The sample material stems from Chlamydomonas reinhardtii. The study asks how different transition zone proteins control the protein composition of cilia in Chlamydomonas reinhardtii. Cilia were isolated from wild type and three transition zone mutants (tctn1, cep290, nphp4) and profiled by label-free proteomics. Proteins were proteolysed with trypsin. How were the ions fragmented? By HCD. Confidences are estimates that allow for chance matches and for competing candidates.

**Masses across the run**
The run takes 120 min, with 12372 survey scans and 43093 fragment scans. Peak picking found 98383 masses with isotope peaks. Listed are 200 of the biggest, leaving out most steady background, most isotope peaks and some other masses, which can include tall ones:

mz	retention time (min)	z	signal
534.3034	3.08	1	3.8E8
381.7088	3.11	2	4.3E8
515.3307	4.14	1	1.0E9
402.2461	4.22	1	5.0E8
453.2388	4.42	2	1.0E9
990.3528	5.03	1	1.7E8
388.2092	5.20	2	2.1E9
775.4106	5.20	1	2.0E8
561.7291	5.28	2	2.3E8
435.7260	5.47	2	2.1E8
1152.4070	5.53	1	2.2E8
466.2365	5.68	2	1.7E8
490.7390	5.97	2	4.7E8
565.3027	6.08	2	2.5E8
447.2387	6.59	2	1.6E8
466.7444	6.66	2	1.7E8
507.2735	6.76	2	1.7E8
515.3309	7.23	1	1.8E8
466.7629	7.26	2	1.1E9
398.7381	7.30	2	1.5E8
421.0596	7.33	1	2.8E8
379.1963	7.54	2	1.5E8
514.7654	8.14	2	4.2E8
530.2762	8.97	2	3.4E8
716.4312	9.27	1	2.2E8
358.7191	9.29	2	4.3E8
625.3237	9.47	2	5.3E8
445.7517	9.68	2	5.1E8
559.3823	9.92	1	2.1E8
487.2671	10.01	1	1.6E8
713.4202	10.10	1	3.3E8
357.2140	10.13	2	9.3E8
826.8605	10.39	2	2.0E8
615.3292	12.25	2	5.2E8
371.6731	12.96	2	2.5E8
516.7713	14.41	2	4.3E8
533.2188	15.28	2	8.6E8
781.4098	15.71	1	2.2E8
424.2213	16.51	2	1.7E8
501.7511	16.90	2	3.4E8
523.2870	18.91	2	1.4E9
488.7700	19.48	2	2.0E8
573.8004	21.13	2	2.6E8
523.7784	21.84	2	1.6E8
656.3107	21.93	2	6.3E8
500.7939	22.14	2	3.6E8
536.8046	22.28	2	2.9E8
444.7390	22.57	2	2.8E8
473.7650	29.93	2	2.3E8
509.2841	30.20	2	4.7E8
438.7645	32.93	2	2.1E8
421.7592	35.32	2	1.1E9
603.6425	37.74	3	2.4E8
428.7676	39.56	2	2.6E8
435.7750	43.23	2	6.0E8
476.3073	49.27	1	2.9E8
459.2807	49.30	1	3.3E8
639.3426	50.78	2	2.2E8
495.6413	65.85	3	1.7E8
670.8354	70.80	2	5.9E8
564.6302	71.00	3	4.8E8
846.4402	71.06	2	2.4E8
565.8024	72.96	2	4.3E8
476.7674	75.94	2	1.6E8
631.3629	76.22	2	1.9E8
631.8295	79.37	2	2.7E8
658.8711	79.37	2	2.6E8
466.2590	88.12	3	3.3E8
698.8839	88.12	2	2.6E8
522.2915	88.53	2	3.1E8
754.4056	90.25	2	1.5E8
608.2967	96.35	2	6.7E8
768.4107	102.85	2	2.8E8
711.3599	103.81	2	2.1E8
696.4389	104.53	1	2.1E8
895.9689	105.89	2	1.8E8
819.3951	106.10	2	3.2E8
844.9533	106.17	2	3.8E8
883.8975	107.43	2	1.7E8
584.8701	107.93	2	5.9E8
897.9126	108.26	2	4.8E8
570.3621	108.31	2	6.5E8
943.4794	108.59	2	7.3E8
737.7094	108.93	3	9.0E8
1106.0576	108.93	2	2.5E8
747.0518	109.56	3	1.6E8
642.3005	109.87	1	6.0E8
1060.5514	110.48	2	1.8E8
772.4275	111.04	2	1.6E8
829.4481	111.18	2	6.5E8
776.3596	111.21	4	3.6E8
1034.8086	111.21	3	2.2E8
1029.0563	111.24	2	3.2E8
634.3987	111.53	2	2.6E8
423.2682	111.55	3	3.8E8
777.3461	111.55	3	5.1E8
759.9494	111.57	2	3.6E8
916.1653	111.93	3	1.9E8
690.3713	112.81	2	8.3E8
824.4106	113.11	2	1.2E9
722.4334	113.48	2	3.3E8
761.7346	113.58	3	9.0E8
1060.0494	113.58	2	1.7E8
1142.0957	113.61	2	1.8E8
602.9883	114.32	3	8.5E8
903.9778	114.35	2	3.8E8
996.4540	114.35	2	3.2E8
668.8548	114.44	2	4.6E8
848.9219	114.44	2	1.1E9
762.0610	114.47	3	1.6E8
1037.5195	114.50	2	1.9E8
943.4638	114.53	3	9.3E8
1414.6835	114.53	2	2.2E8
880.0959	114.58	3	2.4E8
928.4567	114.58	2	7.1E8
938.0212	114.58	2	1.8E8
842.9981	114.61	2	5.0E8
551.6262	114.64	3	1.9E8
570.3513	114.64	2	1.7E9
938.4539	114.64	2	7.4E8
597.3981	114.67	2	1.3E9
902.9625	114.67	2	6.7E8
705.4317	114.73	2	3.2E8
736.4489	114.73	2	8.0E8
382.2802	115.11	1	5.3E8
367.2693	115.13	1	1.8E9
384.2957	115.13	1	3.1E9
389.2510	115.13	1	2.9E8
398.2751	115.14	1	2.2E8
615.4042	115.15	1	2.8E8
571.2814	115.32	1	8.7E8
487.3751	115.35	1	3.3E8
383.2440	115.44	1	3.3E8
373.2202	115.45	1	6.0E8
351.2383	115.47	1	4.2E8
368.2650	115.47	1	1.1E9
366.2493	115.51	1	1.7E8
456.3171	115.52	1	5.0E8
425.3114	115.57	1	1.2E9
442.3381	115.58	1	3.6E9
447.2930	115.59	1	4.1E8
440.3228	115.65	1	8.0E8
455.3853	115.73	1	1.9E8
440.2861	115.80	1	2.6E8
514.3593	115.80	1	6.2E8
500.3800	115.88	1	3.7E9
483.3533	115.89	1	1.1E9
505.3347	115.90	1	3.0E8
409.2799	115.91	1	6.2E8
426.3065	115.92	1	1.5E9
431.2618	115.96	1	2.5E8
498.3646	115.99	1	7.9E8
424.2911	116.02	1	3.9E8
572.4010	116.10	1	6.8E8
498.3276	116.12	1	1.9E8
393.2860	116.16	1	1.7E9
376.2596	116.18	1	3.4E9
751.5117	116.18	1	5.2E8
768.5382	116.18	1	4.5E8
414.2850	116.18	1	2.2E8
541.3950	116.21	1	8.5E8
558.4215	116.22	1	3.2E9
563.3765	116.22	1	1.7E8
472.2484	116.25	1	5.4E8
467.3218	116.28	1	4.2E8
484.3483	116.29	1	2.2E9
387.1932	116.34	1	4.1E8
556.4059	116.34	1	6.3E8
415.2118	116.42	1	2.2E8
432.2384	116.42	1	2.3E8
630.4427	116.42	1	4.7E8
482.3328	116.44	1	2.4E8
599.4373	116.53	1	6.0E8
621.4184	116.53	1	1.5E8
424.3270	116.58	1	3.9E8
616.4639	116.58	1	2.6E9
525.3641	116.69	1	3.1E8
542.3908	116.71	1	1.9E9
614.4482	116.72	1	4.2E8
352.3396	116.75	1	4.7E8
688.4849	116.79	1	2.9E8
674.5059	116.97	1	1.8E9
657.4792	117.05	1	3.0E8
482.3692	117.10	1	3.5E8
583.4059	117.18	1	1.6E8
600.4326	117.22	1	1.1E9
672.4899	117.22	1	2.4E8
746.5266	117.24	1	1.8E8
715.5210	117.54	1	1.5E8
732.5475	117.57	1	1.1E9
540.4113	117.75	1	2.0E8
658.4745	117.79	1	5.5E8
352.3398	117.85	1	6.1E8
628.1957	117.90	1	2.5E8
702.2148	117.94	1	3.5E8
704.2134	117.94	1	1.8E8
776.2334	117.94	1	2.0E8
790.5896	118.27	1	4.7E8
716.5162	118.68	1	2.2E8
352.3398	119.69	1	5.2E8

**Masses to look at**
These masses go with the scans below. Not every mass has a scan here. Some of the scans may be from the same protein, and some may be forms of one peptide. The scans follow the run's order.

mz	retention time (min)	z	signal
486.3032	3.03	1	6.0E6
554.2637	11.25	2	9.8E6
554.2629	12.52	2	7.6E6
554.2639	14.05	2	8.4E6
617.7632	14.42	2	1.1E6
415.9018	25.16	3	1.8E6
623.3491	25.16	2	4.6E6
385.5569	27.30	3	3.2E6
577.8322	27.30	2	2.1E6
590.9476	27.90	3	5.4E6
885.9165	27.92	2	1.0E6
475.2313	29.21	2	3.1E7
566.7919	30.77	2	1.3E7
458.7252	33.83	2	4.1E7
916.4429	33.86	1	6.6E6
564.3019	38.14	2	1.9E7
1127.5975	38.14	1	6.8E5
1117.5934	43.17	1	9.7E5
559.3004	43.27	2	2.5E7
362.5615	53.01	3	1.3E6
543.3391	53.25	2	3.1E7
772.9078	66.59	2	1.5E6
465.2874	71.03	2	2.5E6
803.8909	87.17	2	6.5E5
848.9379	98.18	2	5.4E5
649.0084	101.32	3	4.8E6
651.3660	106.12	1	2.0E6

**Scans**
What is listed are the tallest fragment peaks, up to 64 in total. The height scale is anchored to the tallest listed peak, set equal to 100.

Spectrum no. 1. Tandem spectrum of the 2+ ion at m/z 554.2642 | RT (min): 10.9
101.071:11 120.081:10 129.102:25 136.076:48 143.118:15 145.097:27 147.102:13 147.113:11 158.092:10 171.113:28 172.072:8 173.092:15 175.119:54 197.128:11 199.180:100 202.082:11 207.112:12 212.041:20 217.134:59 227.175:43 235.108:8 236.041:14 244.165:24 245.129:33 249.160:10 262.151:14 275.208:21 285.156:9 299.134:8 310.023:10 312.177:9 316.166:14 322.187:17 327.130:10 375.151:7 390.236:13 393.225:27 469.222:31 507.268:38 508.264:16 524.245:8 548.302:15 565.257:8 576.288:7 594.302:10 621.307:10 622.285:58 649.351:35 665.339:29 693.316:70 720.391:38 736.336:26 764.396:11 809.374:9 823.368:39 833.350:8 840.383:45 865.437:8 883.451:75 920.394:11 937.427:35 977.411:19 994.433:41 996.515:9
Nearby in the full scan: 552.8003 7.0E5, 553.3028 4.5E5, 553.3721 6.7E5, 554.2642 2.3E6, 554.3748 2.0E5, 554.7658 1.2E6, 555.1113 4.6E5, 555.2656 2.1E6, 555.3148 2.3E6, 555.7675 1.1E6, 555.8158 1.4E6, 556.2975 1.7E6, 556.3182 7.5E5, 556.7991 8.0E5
Fragment ions: 175.12 y1 +R | 322.19 y2 +F | 393.23 y3 +A | 507.27 y4 +N | 736.34 y6 +NN(+0.98) | 823.37 y7 +S | 994.43 y9 +GN | 171.11 b2 +LG | 285.16 b3 +N | 158.09 y1-NH3 | 920.39 y8-NH3 | 977.41 y9-NH3 | 143.12 a2 | 120.08 imm F
Leading candidate: LGNSNN(+0.98)NAFR, 80%; LGNSN(+0.98)NNAFR, 20%

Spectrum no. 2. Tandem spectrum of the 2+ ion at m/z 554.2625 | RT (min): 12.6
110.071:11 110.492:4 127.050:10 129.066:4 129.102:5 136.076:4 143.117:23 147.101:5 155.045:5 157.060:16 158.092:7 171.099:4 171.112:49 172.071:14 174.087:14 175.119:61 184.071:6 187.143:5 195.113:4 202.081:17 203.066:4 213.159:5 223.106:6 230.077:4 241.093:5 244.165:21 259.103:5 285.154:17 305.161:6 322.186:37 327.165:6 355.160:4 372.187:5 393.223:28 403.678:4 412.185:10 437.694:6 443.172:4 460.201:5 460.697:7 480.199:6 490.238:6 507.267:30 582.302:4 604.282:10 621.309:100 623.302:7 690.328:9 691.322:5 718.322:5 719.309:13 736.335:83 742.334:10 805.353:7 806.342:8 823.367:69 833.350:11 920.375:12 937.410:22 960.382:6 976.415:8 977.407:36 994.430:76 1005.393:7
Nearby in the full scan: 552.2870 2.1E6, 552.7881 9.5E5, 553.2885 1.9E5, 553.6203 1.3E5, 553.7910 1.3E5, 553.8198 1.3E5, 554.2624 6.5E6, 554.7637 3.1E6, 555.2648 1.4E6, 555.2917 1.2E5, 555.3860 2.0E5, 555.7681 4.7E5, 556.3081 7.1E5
Fragment ions: 175.12 y1 +R | 322.19 y2 +F | 393.22 y3 +A | 507.27 y4 +N | 621.31 y5 +N | 736.34 y6 +N(+0.98) | 823.37 y7 +S | 412.19 y7^2 | 937.41 y8 +N | 994.43 y9 +G | 171.11 b2 +LG | 285.15 b3 +N | 372.19 b4 +S | 158.09 y1-NH3 | 305.16 y2-NH3 | 490.24 y4-NH3 | 604.28 y5-NH3 | 719.31 y6-NH3 | 805.35 y7-H2O | 806.34 y7-NH3 | 403.68 y7-NH3^2 | 920.38 y8-NH3 | 460.20 y8-H2O^2 | 460.70 y8-NH3^2 | 976.42 y9-H2O | 977.41 y9-NH3 | 355.16 b4-NH3 | 143.12 a2 | 172.07 internal-GN | 174.09 internal-NS-CO | 184.07 internal-NS-H2O | 202.08 internal-NS | 203.07 internal-SN(+0.98) | 230.08 internal-N(+0.98)N | 241.09 internal-GNS-H2O | 259.10 internal-GNS
Leading candidate: LGNSN(+0.98)NNAFR, 99%

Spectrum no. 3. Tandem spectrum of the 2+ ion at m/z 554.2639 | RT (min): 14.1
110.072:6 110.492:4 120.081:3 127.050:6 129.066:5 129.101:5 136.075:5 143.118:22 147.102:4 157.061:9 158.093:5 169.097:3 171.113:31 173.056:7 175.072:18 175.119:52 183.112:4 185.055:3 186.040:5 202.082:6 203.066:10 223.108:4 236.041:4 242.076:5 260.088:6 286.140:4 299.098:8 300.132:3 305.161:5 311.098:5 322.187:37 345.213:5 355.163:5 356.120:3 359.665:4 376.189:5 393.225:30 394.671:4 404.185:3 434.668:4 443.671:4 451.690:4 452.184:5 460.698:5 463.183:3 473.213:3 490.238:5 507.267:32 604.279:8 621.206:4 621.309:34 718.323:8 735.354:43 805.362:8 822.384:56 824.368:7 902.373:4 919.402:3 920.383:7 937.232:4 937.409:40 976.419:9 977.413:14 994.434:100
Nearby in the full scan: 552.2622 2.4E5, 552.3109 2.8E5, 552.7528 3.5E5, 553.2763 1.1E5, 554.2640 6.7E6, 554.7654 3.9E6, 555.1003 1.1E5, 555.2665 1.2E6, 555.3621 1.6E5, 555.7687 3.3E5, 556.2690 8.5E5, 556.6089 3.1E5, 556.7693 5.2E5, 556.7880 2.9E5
Same precursor as scan 2. A modification may sit on another residue here, which would move the fragments between the two sites. Shared peaks include that scan's b2, y1, y2, y3, y4, y5, y8 and y9.
Fragment ions: 175.12 y1 +R | 322.19 y2 +F | 393.23 y3 +A | 507.27 y4 +N | 621.31 y5 +N | 735.35 y6 +N | 822.38 y7 +S | 937.41 y8 +N(+0.98) | 994.43 y9 +G | 171.11 b2 +LG | 286.14 b3 +N(+0.98) | 158.09 y1-NH3 | 305.16 y2-NH3 | 490.24 y4-NH3 | 604.28 y5-NH3 | 718.32 y6-NH3 | 359.67 y6-NH3^2 | 805.36 y7-NH3 | 919.40 y8-H2O | 920.38 y8-NH3 | 460.70 y8-NH3^2 | 976.42 y9-H2O | 977.41 y9-NH3 | 355.16 b4-H2O | 143.12 a2 | 173.06 internal-GN(+0.98) | 175.07 internal-N(+0.98)S-CO | 185.06 internal-N(+0.98)S-H2O | 202.08 internal-SN | 203.07 internal-N(+0.98)S | 242.08 internal-GN(+0.98)S-H2O | 260.09 internal-GN(+0.98)S | 300.13 internal-NNA | 120.08 imm F
Leading candidate: LGN(+0.98)SNNNAFR, 99%

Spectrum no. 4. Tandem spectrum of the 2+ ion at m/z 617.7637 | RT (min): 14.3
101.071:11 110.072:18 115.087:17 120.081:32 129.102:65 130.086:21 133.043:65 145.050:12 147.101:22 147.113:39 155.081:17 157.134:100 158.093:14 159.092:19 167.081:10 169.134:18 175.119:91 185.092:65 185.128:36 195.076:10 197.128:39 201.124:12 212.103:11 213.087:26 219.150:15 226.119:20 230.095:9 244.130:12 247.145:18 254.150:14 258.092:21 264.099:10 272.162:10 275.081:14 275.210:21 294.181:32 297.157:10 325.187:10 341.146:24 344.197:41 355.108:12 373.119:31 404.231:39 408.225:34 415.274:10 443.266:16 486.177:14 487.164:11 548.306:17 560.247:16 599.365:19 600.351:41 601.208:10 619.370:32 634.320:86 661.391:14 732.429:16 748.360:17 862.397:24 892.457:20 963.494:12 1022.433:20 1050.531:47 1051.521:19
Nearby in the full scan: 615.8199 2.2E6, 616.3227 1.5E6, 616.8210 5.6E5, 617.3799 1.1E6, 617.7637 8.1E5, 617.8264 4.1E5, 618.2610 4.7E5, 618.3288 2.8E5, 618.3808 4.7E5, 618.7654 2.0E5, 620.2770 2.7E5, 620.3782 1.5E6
Fragment ions: 147.11 y1 +K | 294.18 y2 +F | 408.23 y3 +N | 634.32 y5 +PE | 748.36 y6 +N | 862.40 y7 +N | 1022.43 y8 +C(+57.02) | 560.25 y9^2 +P | 213.09 b2 +DP | 373.12 b3 +C(+57.02) | 487.16 b4 +N | 601.21 b5 +N | 129.10 y1-H2O | 130.09 y1-NH3 | 195.08 b2-H2O | 355.11 b3-H2O | 185.09 a2 | 341.15 internal-NPE | 486.18 internal-PC(+57.02)NN | 120.08 imm F | 133.04 imm C(cam)
Leading candidate: DPC(+57.02)NNPENFK, 99%

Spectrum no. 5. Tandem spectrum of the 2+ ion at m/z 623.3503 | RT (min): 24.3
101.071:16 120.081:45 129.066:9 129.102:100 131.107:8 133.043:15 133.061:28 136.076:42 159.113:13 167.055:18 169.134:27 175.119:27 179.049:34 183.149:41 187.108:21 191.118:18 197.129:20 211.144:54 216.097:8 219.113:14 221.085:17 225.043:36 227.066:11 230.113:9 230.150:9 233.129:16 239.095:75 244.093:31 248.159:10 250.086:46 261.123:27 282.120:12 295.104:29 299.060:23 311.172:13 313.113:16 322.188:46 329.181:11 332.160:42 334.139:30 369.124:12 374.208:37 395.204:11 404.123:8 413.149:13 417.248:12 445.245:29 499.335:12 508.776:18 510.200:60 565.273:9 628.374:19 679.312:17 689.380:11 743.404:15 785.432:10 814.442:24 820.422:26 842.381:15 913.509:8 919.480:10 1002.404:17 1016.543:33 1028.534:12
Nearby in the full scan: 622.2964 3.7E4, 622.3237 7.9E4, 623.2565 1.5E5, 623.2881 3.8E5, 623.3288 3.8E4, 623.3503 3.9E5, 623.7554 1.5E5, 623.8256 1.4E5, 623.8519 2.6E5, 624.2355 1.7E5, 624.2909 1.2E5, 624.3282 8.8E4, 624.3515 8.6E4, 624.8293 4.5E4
Fragment ions: 248.16 y2 +TK | 689.38 y6 | 820.42 y7 +M | 919.48 y8 +V | 1016.54 y9 +P | 508.78 y9^2 | 230.15 b2 +KT | 129.10 y1-H2O | 101.07 imm Q
Leading candidate: KTPVMAQLETK, 90%
Probable co-eluting peptide: DQC(+57.02)YNAGDFR/2 at m/z 623.25, with 175.12 y1 | 244.09 b2 | 322.19 y2 | 404.12 b3 | 565.27 y5 | 679.31 y6 | 842.38 y7 | 1002.40 y8

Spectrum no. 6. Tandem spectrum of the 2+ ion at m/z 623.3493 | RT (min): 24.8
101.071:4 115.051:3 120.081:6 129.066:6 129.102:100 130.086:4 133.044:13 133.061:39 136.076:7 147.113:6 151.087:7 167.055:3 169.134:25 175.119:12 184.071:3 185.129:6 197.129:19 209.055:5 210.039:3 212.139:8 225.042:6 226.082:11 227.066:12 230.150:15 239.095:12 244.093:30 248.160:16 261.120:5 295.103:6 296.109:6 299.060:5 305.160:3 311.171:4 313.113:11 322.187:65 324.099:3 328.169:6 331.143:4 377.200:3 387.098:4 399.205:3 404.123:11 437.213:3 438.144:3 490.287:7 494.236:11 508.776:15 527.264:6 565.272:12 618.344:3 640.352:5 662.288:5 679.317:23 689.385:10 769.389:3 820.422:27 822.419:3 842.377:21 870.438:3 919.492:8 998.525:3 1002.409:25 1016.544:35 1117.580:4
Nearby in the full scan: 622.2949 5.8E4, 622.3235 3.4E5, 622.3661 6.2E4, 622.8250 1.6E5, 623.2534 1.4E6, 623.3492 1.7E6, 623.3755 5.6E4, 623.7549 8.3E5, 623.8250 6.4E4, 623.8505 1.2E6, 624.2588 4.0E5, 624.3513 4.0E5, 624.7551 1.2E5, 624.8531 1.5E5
Same precursor as scan 5. The peaks in common include that scan's b2, y2, y6, y7, y8, y9 and y9^2.
Fragment ions: 147.11 y1 +K | 248.16 y2 +T | 377.20 y3 +E | 490.29 y4 +L | 618.34 y5 +Q | 689.39 y6 +A | 820.42 y7 +M | 919.49 y8 +V | 1016.54 y9 +P | 508.78 y9^2 | 230.15 b2 +KT | 998.53 b9 | 129.10 y1-H2O | 130.09 y1-NH3 | 212.14 b2-H2O | 328.17 internal-PVM | 331.14 internal-MAQ | 399.21 internal-PVMA | 527.26 internal-PVMAQ | 640.35 internal-PVMAQL | 101.07 imm Q
Leading candidate: KTPVMAQLETK, 99%
Probable co-eluting peptide: DQC(+57.02)YNAGDFR/2 at m/z 623.25, with 175.12 y1 | 244.09 b2 | 322.19 y2 | 404.12 b3 | 437.21 y3 | 494.24 y4 | 565.27 y5 | 679.32 y6 | 842.38 y7 | 1002.41 y8

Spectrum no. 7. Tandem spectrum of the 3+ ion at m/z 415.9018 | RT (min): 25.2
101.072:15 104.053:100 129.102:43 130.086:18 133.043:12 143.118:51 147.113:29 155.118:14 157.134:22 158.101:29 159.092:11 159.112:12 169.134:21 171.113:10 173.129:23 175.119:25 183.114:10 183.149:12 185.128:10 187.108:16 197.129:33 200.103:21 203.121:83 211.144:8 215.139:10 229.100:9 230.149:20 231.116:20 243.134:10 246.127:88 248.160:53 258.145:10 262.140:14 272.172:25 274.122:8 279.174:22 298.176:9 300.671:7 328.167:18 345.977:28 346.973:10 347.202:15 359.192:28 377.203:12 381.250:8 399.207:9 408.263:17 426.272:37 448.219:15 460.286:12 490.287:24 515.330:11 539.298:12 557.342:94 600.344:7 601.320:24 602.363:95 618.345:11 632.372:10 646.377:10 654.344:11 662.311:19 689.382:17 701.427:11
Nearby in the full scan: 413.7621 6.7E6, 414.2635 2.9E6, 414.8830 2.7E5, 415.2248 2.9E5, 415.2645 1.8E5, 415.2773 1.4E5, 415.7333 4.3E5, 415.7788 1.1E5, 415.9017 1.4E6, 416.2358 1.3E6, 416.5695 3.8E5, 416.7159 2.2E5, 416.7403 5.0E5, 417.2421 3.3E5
Same neutral mass as scan 6, in a different charge state and at about the same time. Recurring here: scan 6's b2, y1, y2, y3, y4, y5 and y6.
Fragment ions: 147.11 y1 +K | 248.16 y2 +T | 377.20 y3 +E | 490.29 y4 +L | 618.35 y5 +Q | 689.38 y6 +A | 230.15 b2 +KT | 426.27 b4 +PV | 129.10 y1-H2O | 130.09 y1-NH3 | 359.19 y3-H2O | 601.32 y5-NH3 | 300.67 y5-H2O^2 | 408.26 b4-H2O | 539.30 b5-H2O | 298.18 internal-TPV | 328.17 internal-PVM | 399.21 internal-PVMA | 101.07 imm Q | 104.05 imm M
Leading candidate: KTPVMAQLETK, 99%

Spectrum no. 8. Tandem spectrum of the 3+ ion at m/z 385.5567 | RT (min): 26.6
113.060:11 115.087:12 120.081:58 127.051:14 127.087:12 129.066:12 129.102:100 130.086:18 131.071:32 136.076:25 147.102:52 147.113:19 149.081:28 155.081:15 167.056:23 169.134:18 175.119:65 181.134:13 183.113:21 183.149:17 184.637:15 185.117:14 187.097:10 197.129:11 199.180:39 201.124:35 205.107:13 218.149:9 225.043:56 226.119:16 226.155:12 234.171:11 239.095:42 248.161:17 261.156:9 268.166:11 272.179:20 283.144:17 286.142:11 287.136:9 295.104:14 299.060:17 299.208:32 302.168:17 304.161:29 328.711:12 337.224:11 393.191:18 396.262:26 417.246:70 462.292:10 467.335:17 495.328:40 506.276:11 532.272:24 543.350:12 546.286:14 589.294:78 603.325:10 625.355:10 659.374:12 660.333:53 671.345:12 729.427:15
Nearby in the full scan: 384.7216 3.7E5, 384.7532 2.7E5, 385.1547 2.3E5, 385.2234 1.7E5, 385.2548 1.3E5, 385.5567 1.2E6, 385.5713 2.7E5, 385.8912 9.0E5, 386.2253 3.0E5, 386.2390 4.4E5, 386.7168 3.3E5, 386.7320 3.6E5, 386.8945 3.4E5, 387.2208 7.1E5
Fragment ions: 175.12 y1 +R | 304.16 y2 +E | 417.25 y3 +L | 532.27 y4 +D | 589.29 y5 +G | 660.33 y6 +A | 299.21 b3 +KIG | 396.26 b4 +P | 495.33 b5 +V | 287.14 y2-NH3 | 286.14 y5-H2O^2 | 467.34 a5 | 268.17 internal-IGP
Leading candidate: KIGPVAGDLER, 99%

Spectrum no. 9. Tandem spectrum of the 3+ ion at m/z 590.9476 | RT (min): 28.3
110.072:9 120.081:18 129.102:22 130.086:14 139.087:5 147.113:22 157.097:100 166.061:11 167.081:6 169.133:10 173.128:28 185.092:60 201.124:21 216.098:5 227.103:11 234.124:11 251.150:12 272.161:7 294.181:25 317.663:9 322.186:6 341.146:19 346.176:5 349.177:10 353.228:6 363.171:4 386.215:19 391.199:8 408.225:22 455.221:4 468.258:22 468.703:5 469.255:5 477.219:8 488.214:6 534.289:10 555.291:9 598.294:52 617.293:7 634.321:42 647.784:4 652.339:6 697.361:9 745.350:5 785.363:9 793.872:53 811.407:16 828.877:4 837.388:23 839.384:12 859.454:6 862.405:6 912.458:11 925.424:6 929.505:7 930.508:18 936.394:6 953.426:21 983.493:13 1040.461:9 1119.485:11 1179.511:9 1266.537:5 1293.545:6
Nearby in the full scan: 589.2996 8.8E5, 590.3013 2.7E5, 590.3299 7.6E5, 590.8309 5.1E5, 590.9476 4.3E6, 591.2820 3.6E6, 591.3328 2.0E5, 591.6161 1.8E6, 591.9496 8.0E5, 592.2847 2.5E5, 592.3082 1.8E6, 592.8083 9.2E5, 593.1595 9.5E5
Against scan 4, this peptide measures about 536.31 Da heavier. The peaks in common include scan 4's y1, y2, y3, y5 and y7.
Fragment ions: 147.11 y1 +K | 294.18 y2 +F | 408.23 y3 +N | 634.32 y5 +PE | 317.66 y5^2 | 862.41 y7 +NN | 1119.49 y9 +PC(+57.02) | 745.35 y12^2 +VRD | 793.87 y13^2 +P | 837.39 y14^2 +S | 185.09 b2 +PS | 652.34 b6 | 455.22 b8^2 +PC(+57.02) | 129.10 y1-H2O | 130.09 y1-NH3 | 391.20 y3-NH3 | 617.29 y5-NH3 | 785.36 y13-NH3^2 | 828.88 y14-NH3^2 | 167.08 b2-H2O | 157.10 a2 | 227.10 internal-PE | 341.15 internal-NPE | 353.23 internal-PVR | 468.26 internal-PVRD | 488.21 internal-PENF | 120.08 imm F
Leading candidate: PSPVRDPC(+57.02)NNPENFK, 99%

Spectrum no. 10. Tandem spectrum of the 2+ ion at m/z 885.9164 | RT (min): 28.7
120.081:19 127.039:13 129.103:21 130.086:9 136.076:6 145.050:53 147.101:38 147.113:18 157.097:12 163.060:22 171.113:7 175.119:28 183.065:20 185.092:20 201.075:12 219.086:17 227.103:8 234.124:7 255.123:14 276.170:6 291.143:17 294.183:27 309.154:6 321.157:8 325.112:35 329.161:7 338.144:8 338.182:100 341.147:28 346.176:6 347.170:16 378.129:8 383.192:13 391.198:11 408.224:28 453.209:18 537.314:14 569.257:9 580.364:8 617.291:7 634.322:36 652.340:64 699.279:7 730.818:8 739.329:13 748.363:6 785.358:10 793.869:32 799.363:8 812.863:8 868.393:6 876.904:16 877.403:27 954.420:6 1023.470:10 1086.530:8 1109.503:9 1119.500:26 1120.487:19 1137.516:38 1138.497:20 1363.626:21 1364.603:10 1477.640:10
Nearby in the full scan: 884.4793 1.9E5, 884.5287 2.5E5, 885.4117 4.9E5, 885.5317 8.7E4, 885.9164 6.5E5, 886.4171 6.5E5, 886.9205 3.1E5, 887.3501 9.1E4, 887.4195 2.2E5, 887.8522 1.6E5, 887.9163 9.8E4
Same neutral mass as scan 9, in a different charge state and at about the same time. Recurring here: that scan's b2, b6, y1, y2, y3, y5, y9 and y13^2.
Fragment ions: 147.11 y1 +K | 294.18 y2 +F | 408.22 y3 +N | 634.32 y5 +PE | 748.36 y6 +N | 1119.50 y9 +PC(+57.02)N | 793.87 y13^2 | 185.09 b2 +PS | 537.31 b5 +PVR | 652.34 b6 +D | 1023.47 b9 +PC(+57.02)N | 1137.52 b10 +N | 569.26 b10^2 | 1363.63 b12 +PE | 1477.64 b13 +N | 739.33 b13^2 | 812.86 b14^2 +F | 129.10 y1-H2O | 130.09 y1-NH3 | 276.17 y2-H2O | 391.20 y3-NH3 | 617.29 y5-NH3 | 785.36 y13-NH3^2 | 1120.49 b10-NH3 | 730.82 b13-NH3^2 | 157.10 a2 | 876.90 precursor-H2O^2 | 877.40 precursor-NH3^2 | 227.10 internal-PE | 341.15 internal-NPE | 120.08 imm F
Leading candidate: PSPVRDPC(+57.02)NNPENFK, 99%

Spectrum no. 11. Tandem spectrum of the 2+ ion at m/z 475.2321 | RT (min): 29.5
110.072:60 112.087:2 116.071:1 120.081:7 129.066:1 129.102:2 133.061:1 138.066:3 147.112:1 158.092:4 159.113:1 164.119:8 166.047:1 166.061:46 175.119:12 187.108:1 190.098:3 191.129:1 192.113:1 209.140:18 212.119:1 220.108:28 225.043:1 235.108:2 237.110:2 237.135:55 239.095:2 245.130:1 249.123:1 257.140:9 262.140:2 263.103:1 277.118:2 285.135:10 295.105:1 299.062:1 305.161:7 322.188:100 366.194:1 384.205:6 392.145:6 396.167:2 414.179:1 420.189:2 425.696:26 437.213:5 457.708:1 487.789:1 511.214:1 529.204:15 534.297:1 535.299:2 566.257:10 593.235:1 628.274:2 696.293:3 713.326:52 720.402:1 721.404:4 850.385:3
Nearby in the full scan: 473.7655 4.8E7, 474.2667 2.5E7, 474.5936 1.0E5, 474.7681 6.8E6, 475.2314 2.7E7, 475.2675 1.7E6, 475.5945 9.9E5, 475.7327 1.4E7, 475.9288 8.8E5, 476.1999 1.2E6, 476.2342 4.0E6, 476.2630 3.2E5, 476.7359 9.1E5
Fragment ions: 175.12 y1 +R | 322.19 y2 +F | 437.21 y3 +D | 566.26 y4 +E | 713.33 y5 +F | 850.39 y6 +H | 425.70 y6^2 | 237.14 b2 +VH | 384.21 b3 +F | 628.27 b5 +ED | 158.09 y1-NH3 | 305.16 y2-NH3 | 420.19 y3-NH3 | 696.29 y5-NH3 | 366.19 b3-H2O | 209.14 a2 | 235.11 internal-DF-CO | 249.12 internal-FE-CO | 257.14 internal-HF-CO | 263.10 internal-DF | 277.12 internal-FE | 285.14 internal-HF | 392.15 internal-FED | 396.17 internal-HFE-H2O | 414.18 internal-HFE | 529.20 internal-HFED | 110.07 imm H | 112.09 imm R-NH3 | 120.08 imm F
Leading candidate: VHFEDFR, 99%

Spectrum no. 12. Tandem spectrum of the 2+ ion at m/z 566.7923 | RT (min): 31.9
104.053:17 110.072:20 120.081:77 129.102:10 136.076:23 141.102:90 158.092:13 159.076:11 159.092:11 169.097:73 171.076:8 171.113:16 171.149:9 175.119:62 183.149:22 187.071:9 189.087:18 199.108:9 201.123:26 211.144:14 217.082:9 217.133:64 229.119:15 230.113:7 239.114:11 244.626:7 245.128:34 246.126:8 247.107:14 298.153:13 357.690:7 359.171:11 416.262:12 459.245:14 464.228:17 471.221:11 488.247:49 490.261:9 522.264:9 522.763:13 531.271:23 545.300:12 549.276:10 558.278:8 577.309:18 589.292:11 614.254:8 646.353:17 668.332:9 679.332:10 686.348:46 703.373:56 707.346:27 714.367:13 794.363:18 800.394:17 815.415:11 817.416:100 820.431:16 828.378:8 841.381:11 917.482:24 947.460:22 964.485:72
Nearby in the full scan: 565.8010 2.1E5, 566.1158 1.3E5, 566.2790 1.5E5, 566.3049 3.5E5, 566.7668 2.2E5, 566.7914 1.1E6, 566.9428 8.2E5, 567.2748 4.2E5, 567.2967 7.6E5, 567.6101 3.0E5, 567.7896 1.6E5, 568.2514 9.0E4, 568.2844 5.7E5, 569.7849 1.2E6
Fragment ions: 175.12 y1 +R | 416.26 y3 +QL | 545.30 y4 +E | 646.35 y5 +T | 703.37 y6 +G | 817.42 y7 +N | 964.49 y8 +F | 531.27 y9^2 +P | 169.10 b2 +AP | 158.09 y1-NH3 | 686.35 y6-NH3 | 800.39 y7-NH3 | 947.46 y8-NH3 | 522.26 y9-H2O^2 | 522.76 y9-NH3^2 | 298.15 b3-H2O | 141.10 a2 | 558.28 precursor-NH3^2 | 159.08 internal-GT | 217.13 internal-PF-CO | 245.13 internal-PF | 359.17 internal-PFN | 120.08 imm F
Leading candidate: APFNGTEQLR, 99%

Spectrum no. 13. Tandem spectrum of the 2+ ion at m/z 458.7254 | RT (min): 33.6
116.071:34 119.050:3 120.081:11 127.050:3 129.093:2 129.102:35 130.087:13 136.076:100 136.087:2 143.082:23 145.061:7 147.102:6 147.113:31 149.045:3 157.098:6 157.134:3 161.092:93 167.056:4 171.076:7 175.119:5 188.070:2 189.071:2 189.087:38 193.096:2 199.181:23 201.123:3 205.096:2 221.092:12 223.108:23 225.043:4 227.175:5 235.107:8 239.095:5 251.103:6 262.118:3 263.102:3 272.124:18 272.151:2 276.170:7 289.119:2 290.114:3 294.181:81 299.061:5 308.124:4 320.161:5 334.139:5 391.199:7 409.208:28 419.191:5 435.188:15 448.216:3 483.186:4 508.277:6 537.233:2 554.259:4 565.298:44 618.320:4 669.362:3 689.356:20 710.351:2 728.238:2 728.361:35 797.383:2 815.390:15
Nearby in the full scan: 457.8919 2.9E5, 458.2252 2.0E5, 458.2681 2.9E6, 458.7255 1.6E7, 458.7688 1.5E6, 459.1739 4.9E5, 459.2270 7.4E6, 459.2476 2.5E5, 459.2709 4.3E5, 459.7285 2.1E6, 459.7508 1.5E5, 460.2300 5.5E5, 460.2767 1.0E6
Fragment ions: 147.11 y1 +K | 294.18 y2 +F | 409.21 y3 +D | 508.28 y4 +V | 565.30 y5 +G | 728.36 y6 +Y | 815.39 y7 +S | 189.09 b2 +TS | 129.10 y1-H2O | 130.09 y1-NH3 | 276.17 y2-H2O | 391.20 y3-H2O | 710.35 y6-H2O | 797.38 y7-H2O | 171.08 b2-H2O | 334.14 b3-H2O | 161.09 a2 | 157.10 internal-GV | 193.10 internal-YG-CO | 221.09 internal-YG | 223.11 internal-SY-CO | 235.11 internal-DF-CO | 251.10 internal-SY | 263.10 internal-DF | 272.12 internal-GVD | 290.11 internal-SYG-H2O | 308.12 internal-SYG | 320.16 internal-YGV | 419.19 internal-GVDF | 435.19 internal-YGVD | 120.08 imm F | 136.08 imm Y
Leading candidate: TSYGVDFK, 99%

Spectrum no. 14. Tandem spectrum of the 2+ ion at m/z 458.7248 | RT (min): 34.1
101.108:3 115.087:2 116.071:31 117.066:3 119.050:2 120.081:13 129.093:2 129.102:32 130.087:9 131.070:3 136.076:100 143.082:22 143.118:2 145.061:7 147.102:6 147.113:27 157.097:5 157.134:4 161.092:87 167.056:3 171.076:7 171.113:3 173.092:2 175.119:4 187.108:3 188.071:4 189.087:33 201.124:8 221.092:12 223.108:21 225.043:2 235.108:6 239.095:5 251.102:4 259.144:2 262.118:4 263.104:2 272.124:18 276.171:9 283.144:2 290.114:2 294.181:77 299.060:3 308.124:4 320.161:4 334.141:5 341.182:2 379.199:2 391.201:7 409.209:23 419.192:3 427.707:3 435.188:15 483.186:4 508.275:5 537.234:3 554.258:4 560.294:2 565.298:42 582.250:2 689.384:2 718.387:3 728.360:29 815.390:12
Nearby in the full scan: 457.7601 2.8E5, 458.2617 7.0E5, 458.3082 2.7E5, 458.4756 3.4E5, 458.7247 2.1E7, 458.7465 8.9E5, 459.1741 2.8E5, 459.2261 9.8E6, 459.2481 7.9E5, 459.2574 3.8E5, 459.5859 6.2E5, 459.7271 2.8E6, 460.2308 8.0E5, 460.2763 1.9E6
The same precursor as scan 13. The peaks in common include that scan's b2, y1, y2, y3, y4, y5, y6 and y7.
Fragment ions: 147.11 y1 +K | 294.18 y2 +F | 409.21 y3 +D | 508.28 y4 +V | 565.30 y5 +G | 728.36 y6 +Y | 815.39 y7 +S | 189.09 b2 +TS | 129.10 y1-H2O | 130.09 y1-NH3 | 276.17 y2-H2O | 391.20 y3-H2O | 171.08 b2-H2O | 334.14 b3-H2O | 161.09 a2 | 157.10 internal-GV | 221.09 internal-YG | 223.11 internal-SY-CO | 235.11 internal-DF-CO | 251.10 internal-SY | 263.10 internal-DF | 272.12 internal-GVD | 290.11 internal-SYG-H2O | 308.12 internal-SYG | 320.16 internal-YGV | 419.19 internal-GVDF | 435.19 internal-YGVD | 101.11 imm K | 120.08 imm F | 136.08 imm Y
Leading candidate: TSYGVDFK, 99%

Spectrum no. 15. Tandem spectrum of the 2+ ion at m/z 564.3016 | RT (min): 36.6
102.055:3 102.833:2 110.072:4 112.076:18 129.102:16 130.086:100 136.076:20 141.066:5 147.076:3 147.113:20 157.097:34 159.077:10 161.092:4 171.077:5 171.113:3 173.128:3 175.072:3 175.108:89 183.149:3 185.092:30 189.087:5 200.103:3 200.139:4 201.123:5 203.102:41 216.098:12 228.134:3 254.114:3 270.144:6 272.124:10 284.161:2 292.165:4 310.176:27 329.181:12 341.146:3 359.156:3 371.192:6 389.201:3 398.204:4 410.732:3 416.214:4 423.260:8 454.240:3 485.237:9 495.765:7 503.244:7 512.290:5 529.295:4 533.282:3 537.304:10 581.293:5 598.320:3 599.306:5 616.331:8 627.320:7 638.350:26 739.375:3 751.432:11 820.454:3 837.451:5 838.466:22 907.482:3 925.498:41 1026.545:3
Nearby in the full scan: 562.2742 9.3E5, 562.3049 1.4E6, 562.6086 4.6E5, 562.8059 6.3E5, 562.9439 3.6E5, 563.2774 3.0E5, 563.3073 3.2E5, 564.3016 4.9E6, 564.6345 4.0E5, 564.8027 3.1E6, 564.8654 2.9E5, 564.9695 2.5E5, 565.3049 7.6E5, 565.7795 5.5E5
Fragment ions: 147.11 y1 +K | 310.18 y2 +Y | 423.26 y3 +I | 537.30 y4 +N | 638.35 y5 +T | 751.43 y6 +L | 838.47 y7 +S | 925.50 y8 +S | 1026.55 y9 +T | 203.10 b2 +TT | 129.10 y1-H2O | 130.09 y1-NH3 | 292.17 y2-H2O | 820.45 y7-H2O | 410.73 y7-H2O^2 | 907.48 y8-H2O | 185.09 b2-H2O | 272.12 b3-H2O | 359.16 b4-H2O | 175.11 a2 | 147.08 internal-SS-CO | 161.09 internal-TS-CO | 171.08 internal-TS-H2O | 173.13 internal-SL-CO | 175.07 internal-SS | 189.09 internal-TS | 200.14 internal-NI-CO | 201.12 internal-SL | 216.10 internal-TN | 228.13 internal-NI | 329.18 internal-LTN | 389.20 internal-TSSL | 416.21 internal-SLTN | 136.08 imm Y
Leading candidate: TTSSLTNIYK, 99%

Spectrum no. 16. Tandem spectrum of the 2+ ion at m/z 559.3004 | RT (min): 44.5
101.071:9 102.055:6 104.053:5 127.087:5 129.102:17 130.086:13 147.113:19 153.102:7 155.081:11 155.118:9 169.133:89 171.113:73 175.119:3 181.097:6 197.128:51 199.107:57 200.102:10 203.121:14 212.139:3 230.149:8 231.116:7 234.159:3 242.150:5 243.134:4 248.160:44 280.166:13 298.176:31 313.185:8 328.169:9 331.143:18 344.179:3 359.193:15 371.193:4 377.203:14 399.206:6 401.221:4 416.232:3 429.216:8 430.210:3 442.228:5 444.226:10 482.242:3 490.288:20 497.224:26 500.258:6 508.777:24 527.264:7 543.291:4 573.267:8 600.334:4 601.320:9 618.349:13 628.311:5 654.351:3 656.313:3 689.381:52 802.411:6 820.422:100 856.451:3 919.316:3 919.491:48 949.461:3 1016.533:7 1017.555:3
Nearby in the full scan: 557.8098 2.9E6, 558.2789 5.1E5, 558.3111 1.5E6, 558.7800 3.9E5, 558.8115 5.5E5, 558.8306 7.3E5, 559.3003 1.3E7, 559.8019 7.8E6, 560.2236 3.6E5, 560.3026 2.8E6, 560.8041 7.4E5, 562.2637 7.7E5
Compared with scan 7, this peptide measures about 128.10 Da lighter. Recurring here: that scan's y1, y2, y3, y4, y5 and y6. Shifted by that mass: that scan's b4 to 298.18 (b3 here).
Fragment ions: 147.11 y1 +K | 248.16 y2 +T | 377.20 y3 +E | 490.29 y4 +L | 618.35 y5 +Q | 689.38 y6 +A | 820.42 y7 +M | 919.49 y8 +V | 508.78 y9^2 +P | 199.11 b2 +TP | 298.18 b3 +V | 429.22 b4 +M | 500.26 b5 +A | 628.31 b6 +Q | 129.10 y1-H2O | 130.09 y1-NH3 | 230.15 y2-H2O | 359.19 y3-H2O | 600.33 y5-H2O | 601.32 y5-NH3 | 802.41 y7-H2O | 181.10 b2-H2O | 280.17 b3-H2O | 482.24 b5-H2O | 171.11 a2 | 401.22 a4 | 169.13 internal-PV-CO | 197.13 internal-PV | 200.10 internal-AQ | 203.12 internal-VM-CO | 231.12 internal-VM | 242.15 internal-QL | 243.13 internal-LE | 313.19 internal-AQL | 328.17 internal-PVM | 331.14 internal-MAQ | 344.18 internal-LET | 371.19 internal-QLE | 399.21 internal-PVMA | 430.21 internal-VMAQ | 442.23 internal-AQLE | 444.23 internal-MAQL | 527.26 internal-PVMAQ | 101.07 imm Q | 102.06 imm E | 104.05 imm M
Leading candidate: TPVMAQLETK, 99%

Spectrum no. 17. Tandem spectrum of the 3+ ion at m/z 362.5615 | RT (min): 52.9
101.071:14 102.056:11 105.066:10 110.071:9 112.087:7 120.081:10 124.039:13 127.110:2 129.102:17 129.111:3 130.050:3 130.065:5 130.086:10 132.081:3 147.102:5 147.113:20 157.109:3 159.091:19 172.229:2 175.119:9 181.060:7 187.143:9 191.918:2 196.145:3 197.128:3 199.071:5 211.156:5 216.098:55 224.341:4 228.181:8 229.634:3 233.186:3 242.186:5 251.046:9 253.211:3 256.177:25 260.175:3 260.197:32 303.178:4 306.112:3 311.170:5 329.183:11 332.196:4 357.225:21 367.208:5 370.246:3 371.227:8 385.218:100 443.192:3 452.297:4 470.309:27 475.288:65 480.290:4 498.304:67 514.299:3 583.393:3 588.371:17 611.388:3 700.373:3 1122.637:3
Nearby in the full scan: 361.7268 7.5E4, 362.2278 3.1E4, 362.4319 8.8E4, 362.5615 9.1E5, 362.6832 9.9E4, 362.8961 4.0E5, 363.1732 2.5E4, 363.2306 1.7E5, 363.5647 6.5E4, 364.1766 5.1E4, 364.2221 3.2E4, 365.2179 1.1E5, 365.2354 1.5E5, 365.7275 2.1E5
Fragment ions: 147.11 y1 +K | 260.20 y2 +L | 475.29 y4 +SQ | 588.37 y5 +L | 256.18 b2 +RV | 385.22 b3 +E | 498.30 b4 +L | 611.39 b5 +L | 129.10 y1-H2O | 130.09 y1-NH3 | 242.19 y2-H2O | 370.25 y3-H2O | 371.23 y3-NH3 | 229.63 y4-NH3^2 | 120.08 b2-NH3^2 | 367.21 b3-H2O | 480.29 b4-H2O | 228.18 a2 | 357.23 a3 | 470.31 a4 | 583.39 a5 | 216.10 internal-SQ | 311.17 internal-LSQ-H2O | 329.18 internal-LSQ | 101.07 imm Q | 102.06 imm E | 112.09 imm R-NH3
Leading candidate: RVELLSQLK, 99%

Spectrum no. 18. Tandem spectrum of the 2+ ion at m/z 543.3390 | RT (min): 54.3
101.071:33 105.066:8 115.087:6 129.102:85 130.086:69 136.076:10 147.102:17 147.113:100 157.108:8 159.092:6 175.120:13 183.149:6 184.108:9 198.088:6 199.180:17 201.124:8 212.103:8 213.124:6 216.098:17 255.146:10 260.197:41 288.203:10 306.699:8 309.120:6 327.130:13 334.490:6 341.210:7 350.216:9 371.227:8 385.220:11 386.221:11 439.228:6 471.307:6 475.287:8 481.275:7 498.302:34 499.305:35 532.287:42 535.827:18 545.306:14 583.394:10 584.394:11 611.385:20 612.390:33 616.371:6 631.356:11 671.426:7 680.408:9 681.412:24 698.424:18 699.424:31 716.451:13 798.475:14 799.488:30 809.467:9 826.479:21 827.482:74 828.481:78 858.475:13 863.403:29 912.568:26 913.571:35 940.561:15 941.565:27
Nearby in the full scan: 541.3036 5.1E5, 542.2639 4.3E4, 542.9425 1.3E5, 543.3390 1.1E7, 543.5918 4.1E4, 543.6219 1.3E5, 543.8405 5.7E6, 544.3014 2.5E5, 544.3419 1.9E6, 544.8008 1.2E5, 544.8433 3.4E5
The same neutral mass as scan 17, in a different charge state. The peaks in common include that scan's b3, b4, b5, y1, y2 and y4.
Fragment ions: 147.11 y1 +K | 260.20 y2 +L | 475.29 y4 +SQ | 385.22 b3 +RVE | 498.30 b4 +L | 611.39 b5 +L | 698.42 b6 +S | 826.48 b7 +Q | 129.10 y1-H2O | 130.09 y1-NH3 | 371.23 y3-NH3 | 481.28 b4-NH3 | 680.41 b6-H2O | 583.39 a5 | 101.07 imm Q
Leading candidate: RVELLSQLK, 99%

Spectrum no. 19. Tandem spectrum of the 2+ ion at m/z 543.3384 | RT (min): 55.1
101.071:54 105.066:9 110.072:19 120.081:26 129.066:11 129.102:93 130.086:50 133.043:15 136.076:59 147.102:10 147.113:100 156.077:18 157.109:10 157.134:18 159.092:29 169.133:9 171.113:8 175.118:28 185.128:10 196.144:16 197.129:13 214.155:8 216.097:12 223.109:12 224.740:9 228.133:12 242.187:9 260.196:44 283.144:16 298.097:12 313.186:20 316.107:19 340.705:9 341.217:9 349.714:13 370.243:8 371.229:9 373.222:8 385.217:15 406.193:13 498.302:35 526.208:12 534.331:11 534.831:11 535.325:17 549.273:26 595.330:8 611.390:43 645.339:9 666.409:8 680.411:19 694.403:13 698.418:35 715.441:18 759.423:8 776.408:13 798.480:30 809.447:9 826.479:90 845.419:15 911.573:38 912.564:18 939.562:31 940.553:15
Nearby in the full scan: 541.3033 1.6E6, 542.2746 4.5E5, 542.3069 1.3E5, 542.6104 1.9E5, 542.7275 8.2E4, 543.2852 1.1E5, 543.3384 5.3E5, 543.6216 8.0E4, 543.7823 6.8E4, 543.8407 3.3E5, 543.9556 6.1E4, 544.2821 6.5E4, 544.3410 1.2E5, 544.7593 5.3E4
Same neutral mass as scan 17, at another charge, but 2 min later. Recurring here: that scan's b3, b4, b5, y1 and y2.
Fragment ions: 147.11 y1 +K | 260.20 y2 +L | 385.22 b3 +RVE | 498.30 b4 +L | 611.39 b5 +L | 698.42 b6 +S | 349.71 b6^2 | 826.48 b7 +Q | 939.56 b8 +L | 129.10 y1-H2O | 130.09 y1-NH3 | 242.19 y2-H2O | 370.24 y3-H2O | 371.23 y3-NH3 | 680.41 b6-H2O | 340.71 b6-H2O^2 | 809.45 b7-NH3 | 798.48 a7 | 534.33 precursor-H2O^2 | 534.83 precursor-NH3^2 | 216.10 internal-SQ | 101.07 imm Q
Leading candidate: RVELLSQLK, 99%

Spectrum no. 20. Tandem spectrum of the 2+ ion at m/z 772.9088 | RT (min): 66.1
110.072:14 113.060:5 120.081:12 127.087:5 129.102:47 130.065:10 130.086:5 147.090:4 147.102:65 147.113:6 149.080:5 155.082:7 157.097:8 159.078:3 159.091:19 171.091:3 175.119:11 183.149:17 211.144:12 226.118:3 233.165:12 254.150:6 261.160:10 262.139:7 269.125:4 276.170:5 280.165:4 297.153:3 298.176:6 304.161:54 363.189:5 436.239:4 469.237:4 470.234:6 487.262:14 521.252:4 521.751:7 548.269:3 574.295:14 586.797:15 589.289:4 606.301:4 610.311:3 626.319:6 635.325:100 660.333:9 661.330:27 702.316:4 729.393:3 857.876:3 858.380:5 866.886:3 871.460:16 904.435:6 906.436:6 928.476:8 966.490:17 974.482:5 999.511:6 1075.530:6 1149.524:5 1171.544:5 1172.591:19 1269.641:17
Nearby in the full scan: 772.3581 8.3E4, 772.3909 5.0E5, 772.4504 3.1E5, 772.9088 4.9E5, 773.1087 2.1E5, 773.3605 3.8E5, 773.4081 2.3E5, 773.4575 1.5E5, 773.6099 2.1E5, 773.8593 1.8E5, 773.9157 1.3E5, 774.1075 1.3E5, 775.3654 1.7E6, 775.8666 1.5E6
Fragment ions: 175.12 y1 +R | 304.16 y2 +E | 589.29 y5 +LGD | 660.33 y6 +A | 974.48 y9 +SNI | 1075.53 y10 +T | 1172.59 y11 +P | 586.80 y11^2 | 1269.64 y12 +P | 635.33 y12^2 | 276.17 b2 +FK | 626.32 y12-H2O^2 | 120.08 imm F
Leading candidate: FKPPTSNIALGDER, 99%

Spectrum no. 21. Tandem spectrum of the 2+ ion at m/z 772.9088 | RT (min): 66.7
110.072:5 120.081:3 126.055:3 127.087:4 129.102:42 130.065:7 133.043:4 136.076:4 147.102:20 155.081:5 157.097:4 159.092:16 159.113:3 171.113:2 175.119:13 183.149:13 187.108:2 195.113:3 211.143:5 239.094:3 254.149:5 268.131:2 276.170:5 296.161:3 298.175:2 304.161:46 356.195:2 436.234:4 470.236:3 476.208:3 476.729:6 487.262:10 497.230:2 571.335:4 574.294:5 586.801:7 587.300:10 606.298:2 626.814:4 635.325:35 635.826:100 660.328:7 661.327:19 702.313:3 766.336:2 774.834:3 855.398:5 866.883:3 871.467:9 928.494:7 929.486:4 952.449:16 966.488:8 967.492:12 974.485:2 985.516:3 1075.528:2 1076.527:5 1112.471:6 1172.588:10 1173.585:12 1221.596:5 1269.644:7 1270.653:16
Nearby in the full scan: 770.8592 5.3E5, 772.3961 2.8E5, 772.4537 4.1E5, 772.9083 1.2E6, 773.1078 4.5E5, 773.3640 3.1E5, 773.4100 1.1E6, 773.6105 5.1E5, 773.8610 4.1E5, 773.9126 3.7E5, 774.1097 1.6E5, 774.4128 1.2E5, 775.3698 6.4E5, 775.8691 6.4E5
Same precursor as scan 20. Recurring here: scan 20's y2, y6, y9, y10, y11, y11^2, y12 and y12^2.
Fragment ions: 175.12 y1 +R | 304.16 y2 +E | 476.21 y4 +GD | 660.33 y6 +AL | 974.49 y9 +SNI | 1075.53 y10 +T | 1172.59 y11 +P | 586.80 y11^2 | 1269.64 y12 +P | 635.33 y12^2 | 276.17 b2 +FK | 626.81 y12-NH3^2 | 356.20 b3-NH3 | 296.16 internal-PPT | 120.08 imm F | 1173.59 y11 iso1
Leading candidate: FKPPTSNIALGDER, 99%

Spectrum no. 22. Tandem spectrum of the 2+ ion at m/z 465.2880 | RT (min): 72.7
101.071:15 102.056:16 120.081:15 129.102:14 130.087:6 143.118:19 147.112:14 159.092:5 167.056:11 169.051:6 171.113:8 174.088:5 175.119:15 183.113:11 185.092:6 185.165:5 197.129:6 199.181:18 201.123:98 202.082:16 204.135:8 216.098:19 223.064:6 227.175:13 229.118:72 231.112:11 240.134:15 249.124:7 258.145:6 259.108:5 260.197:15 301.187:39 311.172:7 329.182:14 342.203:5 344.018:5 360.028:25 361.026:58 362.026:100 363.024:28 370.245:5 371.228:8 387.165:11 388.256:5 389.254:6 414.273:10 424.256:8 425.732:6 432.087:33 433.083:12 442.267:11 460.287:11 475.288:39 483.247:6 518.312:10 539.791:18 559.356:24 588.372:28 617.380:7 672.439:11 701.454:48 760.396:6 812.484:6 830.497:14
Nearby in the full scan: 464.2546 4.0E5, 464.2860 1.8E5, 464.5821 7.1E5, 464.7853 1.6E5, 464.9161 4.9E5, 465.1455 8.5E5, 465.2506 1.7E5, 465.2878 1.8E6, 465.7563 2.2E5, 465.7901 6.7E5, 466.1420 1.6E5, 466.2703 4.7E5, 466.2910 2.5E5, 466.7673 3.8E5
Against scan 19, this peptide measures about 156.10 Da lighter. Recurring here: scan 19's y1 and y2. Shifted by that mass: that scan's b3 to 229.12 (b2 here), b4 to 342.20 (b3 here).
Fragment ions: 147.11 y1 +K | 260.20 y2 +L | 388.26 y3 +Q | 475.29 y4 +S | 588.37 y5 +L | 701.45 y6 +L | 830.50 y7 +E | 229.12 b2 +VE | 342.20 b3 +L | 129.10 y1-H2O | 130.09 y1-NH3 | 370.25 y3-H2O | 371.23 y3-NH3 | 812.48 y7-H2O | 201.12 a2 | 311.17 internal-LSQ-H2O | 329.18 internal-LSQ | 442.27 internal-LLSQ | 101.07 imm Q | 102.06 imm E
Leading candidate: VELLSQLK, 99%

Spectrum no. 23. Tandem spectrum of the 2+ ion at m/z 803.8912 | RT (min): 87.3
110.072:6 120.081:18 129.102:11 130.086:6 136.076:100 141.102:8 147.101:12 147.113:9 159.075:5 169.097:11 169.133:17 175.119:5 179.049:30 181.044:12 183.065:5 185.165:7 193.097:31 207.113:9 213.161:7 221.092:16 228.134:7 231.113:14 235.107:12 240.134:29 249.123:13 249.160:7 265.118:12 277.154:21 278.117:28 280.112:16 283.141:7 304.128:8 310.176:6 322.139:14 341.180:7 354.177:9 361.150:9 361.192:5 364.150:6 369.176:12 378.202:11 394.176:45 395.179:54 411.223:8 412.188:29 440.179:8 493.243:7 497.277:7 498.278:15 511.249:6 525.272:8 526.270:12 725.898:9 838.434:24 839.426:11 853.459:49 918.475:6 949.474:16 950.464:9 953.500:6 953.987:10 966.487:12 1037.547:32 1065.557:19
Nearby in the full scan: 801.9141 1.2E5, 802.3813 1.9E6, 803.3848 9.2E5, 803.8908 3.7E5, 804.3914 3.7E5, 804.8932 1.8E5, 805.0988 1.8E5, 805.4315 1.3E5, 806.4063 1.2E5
Fragment ions: 147.11 y1 +K | 310.18 y2 +Y | 411.22 y3 +T | 838.43 y7 | 966.49 y8 +Q | 1065.56 y9 +V | 221.09 b2 +GY | 322.14 b3 +T | 129.10 y1-H2O | 130.09 y1-NH3 | 304.13 b3-H2O | 361.15 b4-H2O | 193.10 a2 | 136.08 imm Y
Leading candidate: GYTGYVQGLQETYK, 99%

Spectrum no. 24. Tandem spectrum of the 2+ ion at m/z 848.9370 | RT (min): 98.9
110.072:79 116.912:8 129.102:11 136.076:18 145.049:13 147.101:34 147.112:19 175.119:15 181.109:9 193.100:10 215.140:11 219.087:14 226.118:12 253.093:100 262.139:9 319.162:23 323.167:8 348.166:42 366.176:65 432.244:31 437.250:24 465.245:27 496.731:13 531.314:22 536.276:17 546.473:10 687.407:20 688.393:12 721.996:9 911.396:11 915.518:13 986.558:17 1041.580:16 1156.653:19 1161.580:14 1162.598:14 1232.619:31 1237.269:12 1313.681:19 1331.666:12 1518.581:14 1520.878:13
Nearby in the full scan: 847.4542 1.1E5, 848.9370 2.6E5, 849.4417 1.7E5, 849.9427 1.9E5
Fragment ions: 147.11 y1 +K | 262.14 y2 +D | 319.16 y3 +G | 432.24 y4 +L | 531.31 y5 +V | 687.41 y7 +GV | 437.25 y9^2 +SV | 1161.58 y12 +GC(+57.02)A | 1232.62 y13 +A | 253.09 b2 +HD | 366.18 b3 +L | 465.25 b4 +V | 536.28 b5 +A | 911.40 b9 | 129.10 y1-H2O | 1313.68 y14-H2O | 348.17 b3-H2O | 496.73 b10-H2O^2 | 110.07 imm H
Leading candidate: HDLVAGC(+57.02)ASVGVVLGDK, 99%

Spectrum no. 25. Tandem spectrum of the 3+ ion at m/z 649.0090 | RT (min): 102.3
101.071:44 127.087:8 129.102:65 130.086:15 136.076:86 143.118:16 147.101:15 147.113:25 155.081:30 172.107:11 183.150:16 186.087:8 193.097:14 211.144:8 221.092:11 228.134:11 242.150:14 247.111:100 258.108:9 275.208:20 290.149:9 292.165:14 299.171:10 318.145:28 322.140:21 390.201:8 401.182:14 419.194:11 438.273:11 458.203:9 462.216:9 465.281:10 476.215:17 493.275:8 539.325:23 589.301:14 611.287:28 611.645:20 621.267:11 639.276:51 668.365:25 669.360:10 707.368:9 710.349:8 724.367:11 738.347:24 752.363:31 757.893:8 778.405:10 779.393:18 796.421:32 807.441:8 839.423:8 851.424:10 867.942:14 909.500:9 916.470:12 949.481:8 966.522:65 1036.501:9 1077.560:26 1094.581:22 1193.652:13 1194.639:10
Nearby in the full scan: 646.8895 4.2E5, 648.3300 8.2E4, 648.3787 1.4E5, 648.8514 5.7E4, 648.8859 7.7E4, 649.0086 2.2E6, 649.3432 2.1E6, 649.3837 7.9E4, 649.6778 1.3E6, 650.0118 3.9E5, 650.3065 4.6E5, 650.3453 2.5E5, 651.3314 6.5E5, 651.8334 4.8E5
Fragment ions: 147.11 y1 +K | 275.21 y2 +K | 438.27 y3 +Y | 539.33 y4 +T | 668.37 y5 +E | 796.42 y6 +Q | 909.50 y7 +L | 966.52 y8 +G | 1094.58 y9 +Q | 1193.65 y10 +V | 707.37 y12^2 +GY | 757.89 y13^2 +T | 839.42 y14^2 +Y | 867.94 y15^2 +G | 916.47 y16^2 +P | 211.14 b2 +IP | 589.30 b6 | 752.36 b7 +Y | 851.42 b8 +V | 1036.50 b10 +QG | 129.10 y1-H2O | 130.09 y1-NH3 | 778.41 y6-H2O | 779.39 y6-NH3 | 390.20 y6-NH3^2 | 949.48 y8-NH3 | 1077.56 y9-NH3 | 183.15 a2 | 724.37 a7 | 127.09 internal-PG-CO | 155.08 internal-PG | 186.09 internal-QG | 193.10 internal-GY-CO | 221.09 internal-GY | 228.13 internal-VQ | 242.15 internal-LQ | 258.11 internal-QE | 292.17 internal-YK | 299.17 internal-QGL | 318.15 internal-PGY | 322.14 internal-GYT | 419.19 internal-PGYT | 476.22 internal-PGYTG | 639.28 internal-PGYTGY | 101.07 imm Q | 136.08 imm Y
Leading candidate: IPGYTGYVQGLQETYKK, 99%

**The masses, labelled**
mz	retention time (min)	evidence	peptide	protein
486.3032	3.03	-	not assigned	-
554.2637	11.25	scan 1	LGNSNN(+0.98)NAFR (site uncertain)	EF-hand domain-containing protein (A8I1S7)
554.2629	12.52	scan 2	LGNSN(+0.98)NNAFR	EF-hand domain-containing protein (A8I1S7)
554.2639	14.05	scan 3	LGN(+0.98)SNNNAFR	EF-hand domain-containing protein (A8I1S7)
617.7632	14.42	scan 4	DPC(+57.02)NNPENFK	EF-hand domain-containing protein (A8I1S7)
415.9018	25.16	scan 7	KTPVMAQLETK	EF-hand domain-containing protein (A8I1S7)
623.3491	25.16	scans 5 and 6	KTPVMAQLETK	EF-hand domain-containing protein (A8I1S7)
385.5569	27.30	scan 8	KIGPVAGDLER	EF-hand domain-containing protein (A8I1S7)
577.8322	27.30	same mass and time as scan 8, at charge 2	KIGPVAGDLER	EF-hand domain-containing protein (A8I1S7)
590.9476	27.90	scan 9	PSPVRDPC(+57.02)NNPENFK	EF-hand domain-containing protein (A8I1S7)
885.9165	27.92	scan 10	PSPVRDPC(+57.02)NNPENFK	EF-hand domain-containing protein (A8I1S7)
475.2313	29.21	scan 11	VHFEDFR	EF-hand domain-containing protein (A8I1S7)
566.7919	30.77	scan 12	APFNGTEQLR	EF-hand domain-containing protein (A8I1S7)
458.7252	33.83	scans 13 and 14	TSYGVDFK	EF-hand domain-containing protein (A8I1S7)
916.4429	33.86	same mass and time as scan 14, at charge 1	TSYGVDFK	EF-hand domain-containing protein (A8I1S7)
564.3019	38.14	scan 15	TTSSLTNIYK	EF-hand domain-containing protein (A8I1S7)
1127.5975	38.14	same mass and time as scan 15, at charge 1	TTSSLTNIYK	EF-hand domain-containing protein (A8I1S7)
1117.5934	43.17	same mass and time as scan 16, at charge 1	TPVMAQLETK	EF-hand domain-containing protein (A8I1S7)
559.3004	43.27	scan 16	TPVMAQLETK	EF-hand domain-containing protein (A8I1S7)
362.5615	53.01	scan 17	RVELLSQLK	EF-hand domain-containing protein (A8I1S7)
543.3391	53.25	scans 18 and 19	RVELLSQLK	EF-hand domain-containing protein (A8I1S7)
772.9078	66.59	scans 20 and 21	FKPPTSNIALGDER	EF-hand domain-containing protein (A8I1S7)
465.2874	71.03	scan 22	VELLSQLK	EF-hand domain-containing protein (A8I1S7)
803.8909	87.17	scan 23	GYTGYVQGLQETYK	EF-hand domain-containing protein (A8I1S7)
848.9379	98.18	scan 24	HDLVAGC(+57.02)ASVGVVLGDK	EF-hand domain-containing protein (A8I1S7)
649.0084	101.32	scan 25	IPGYTGYVQGLQETYKK	EF-hand domain-containing protein (A8I1S7)
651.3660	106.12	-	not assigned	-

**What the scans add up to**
- Scans 1, 2, 3, 4, 5, 6, 7, 8, 9, 10, 11, 12, 13, 14, 15, 16, 17, 18, 19, 20, 21, 22, 23, 24 and 25: 16 peptides of EF-hand domain-containing protein (CHLRE_10g466650v5, A8I1S7). These scans cover residues 17-43, 61-75, 95-108, 114-131, 142-151, 177-186, 202-208, 272-280, 282-292 and 308-324 of its 352 residues.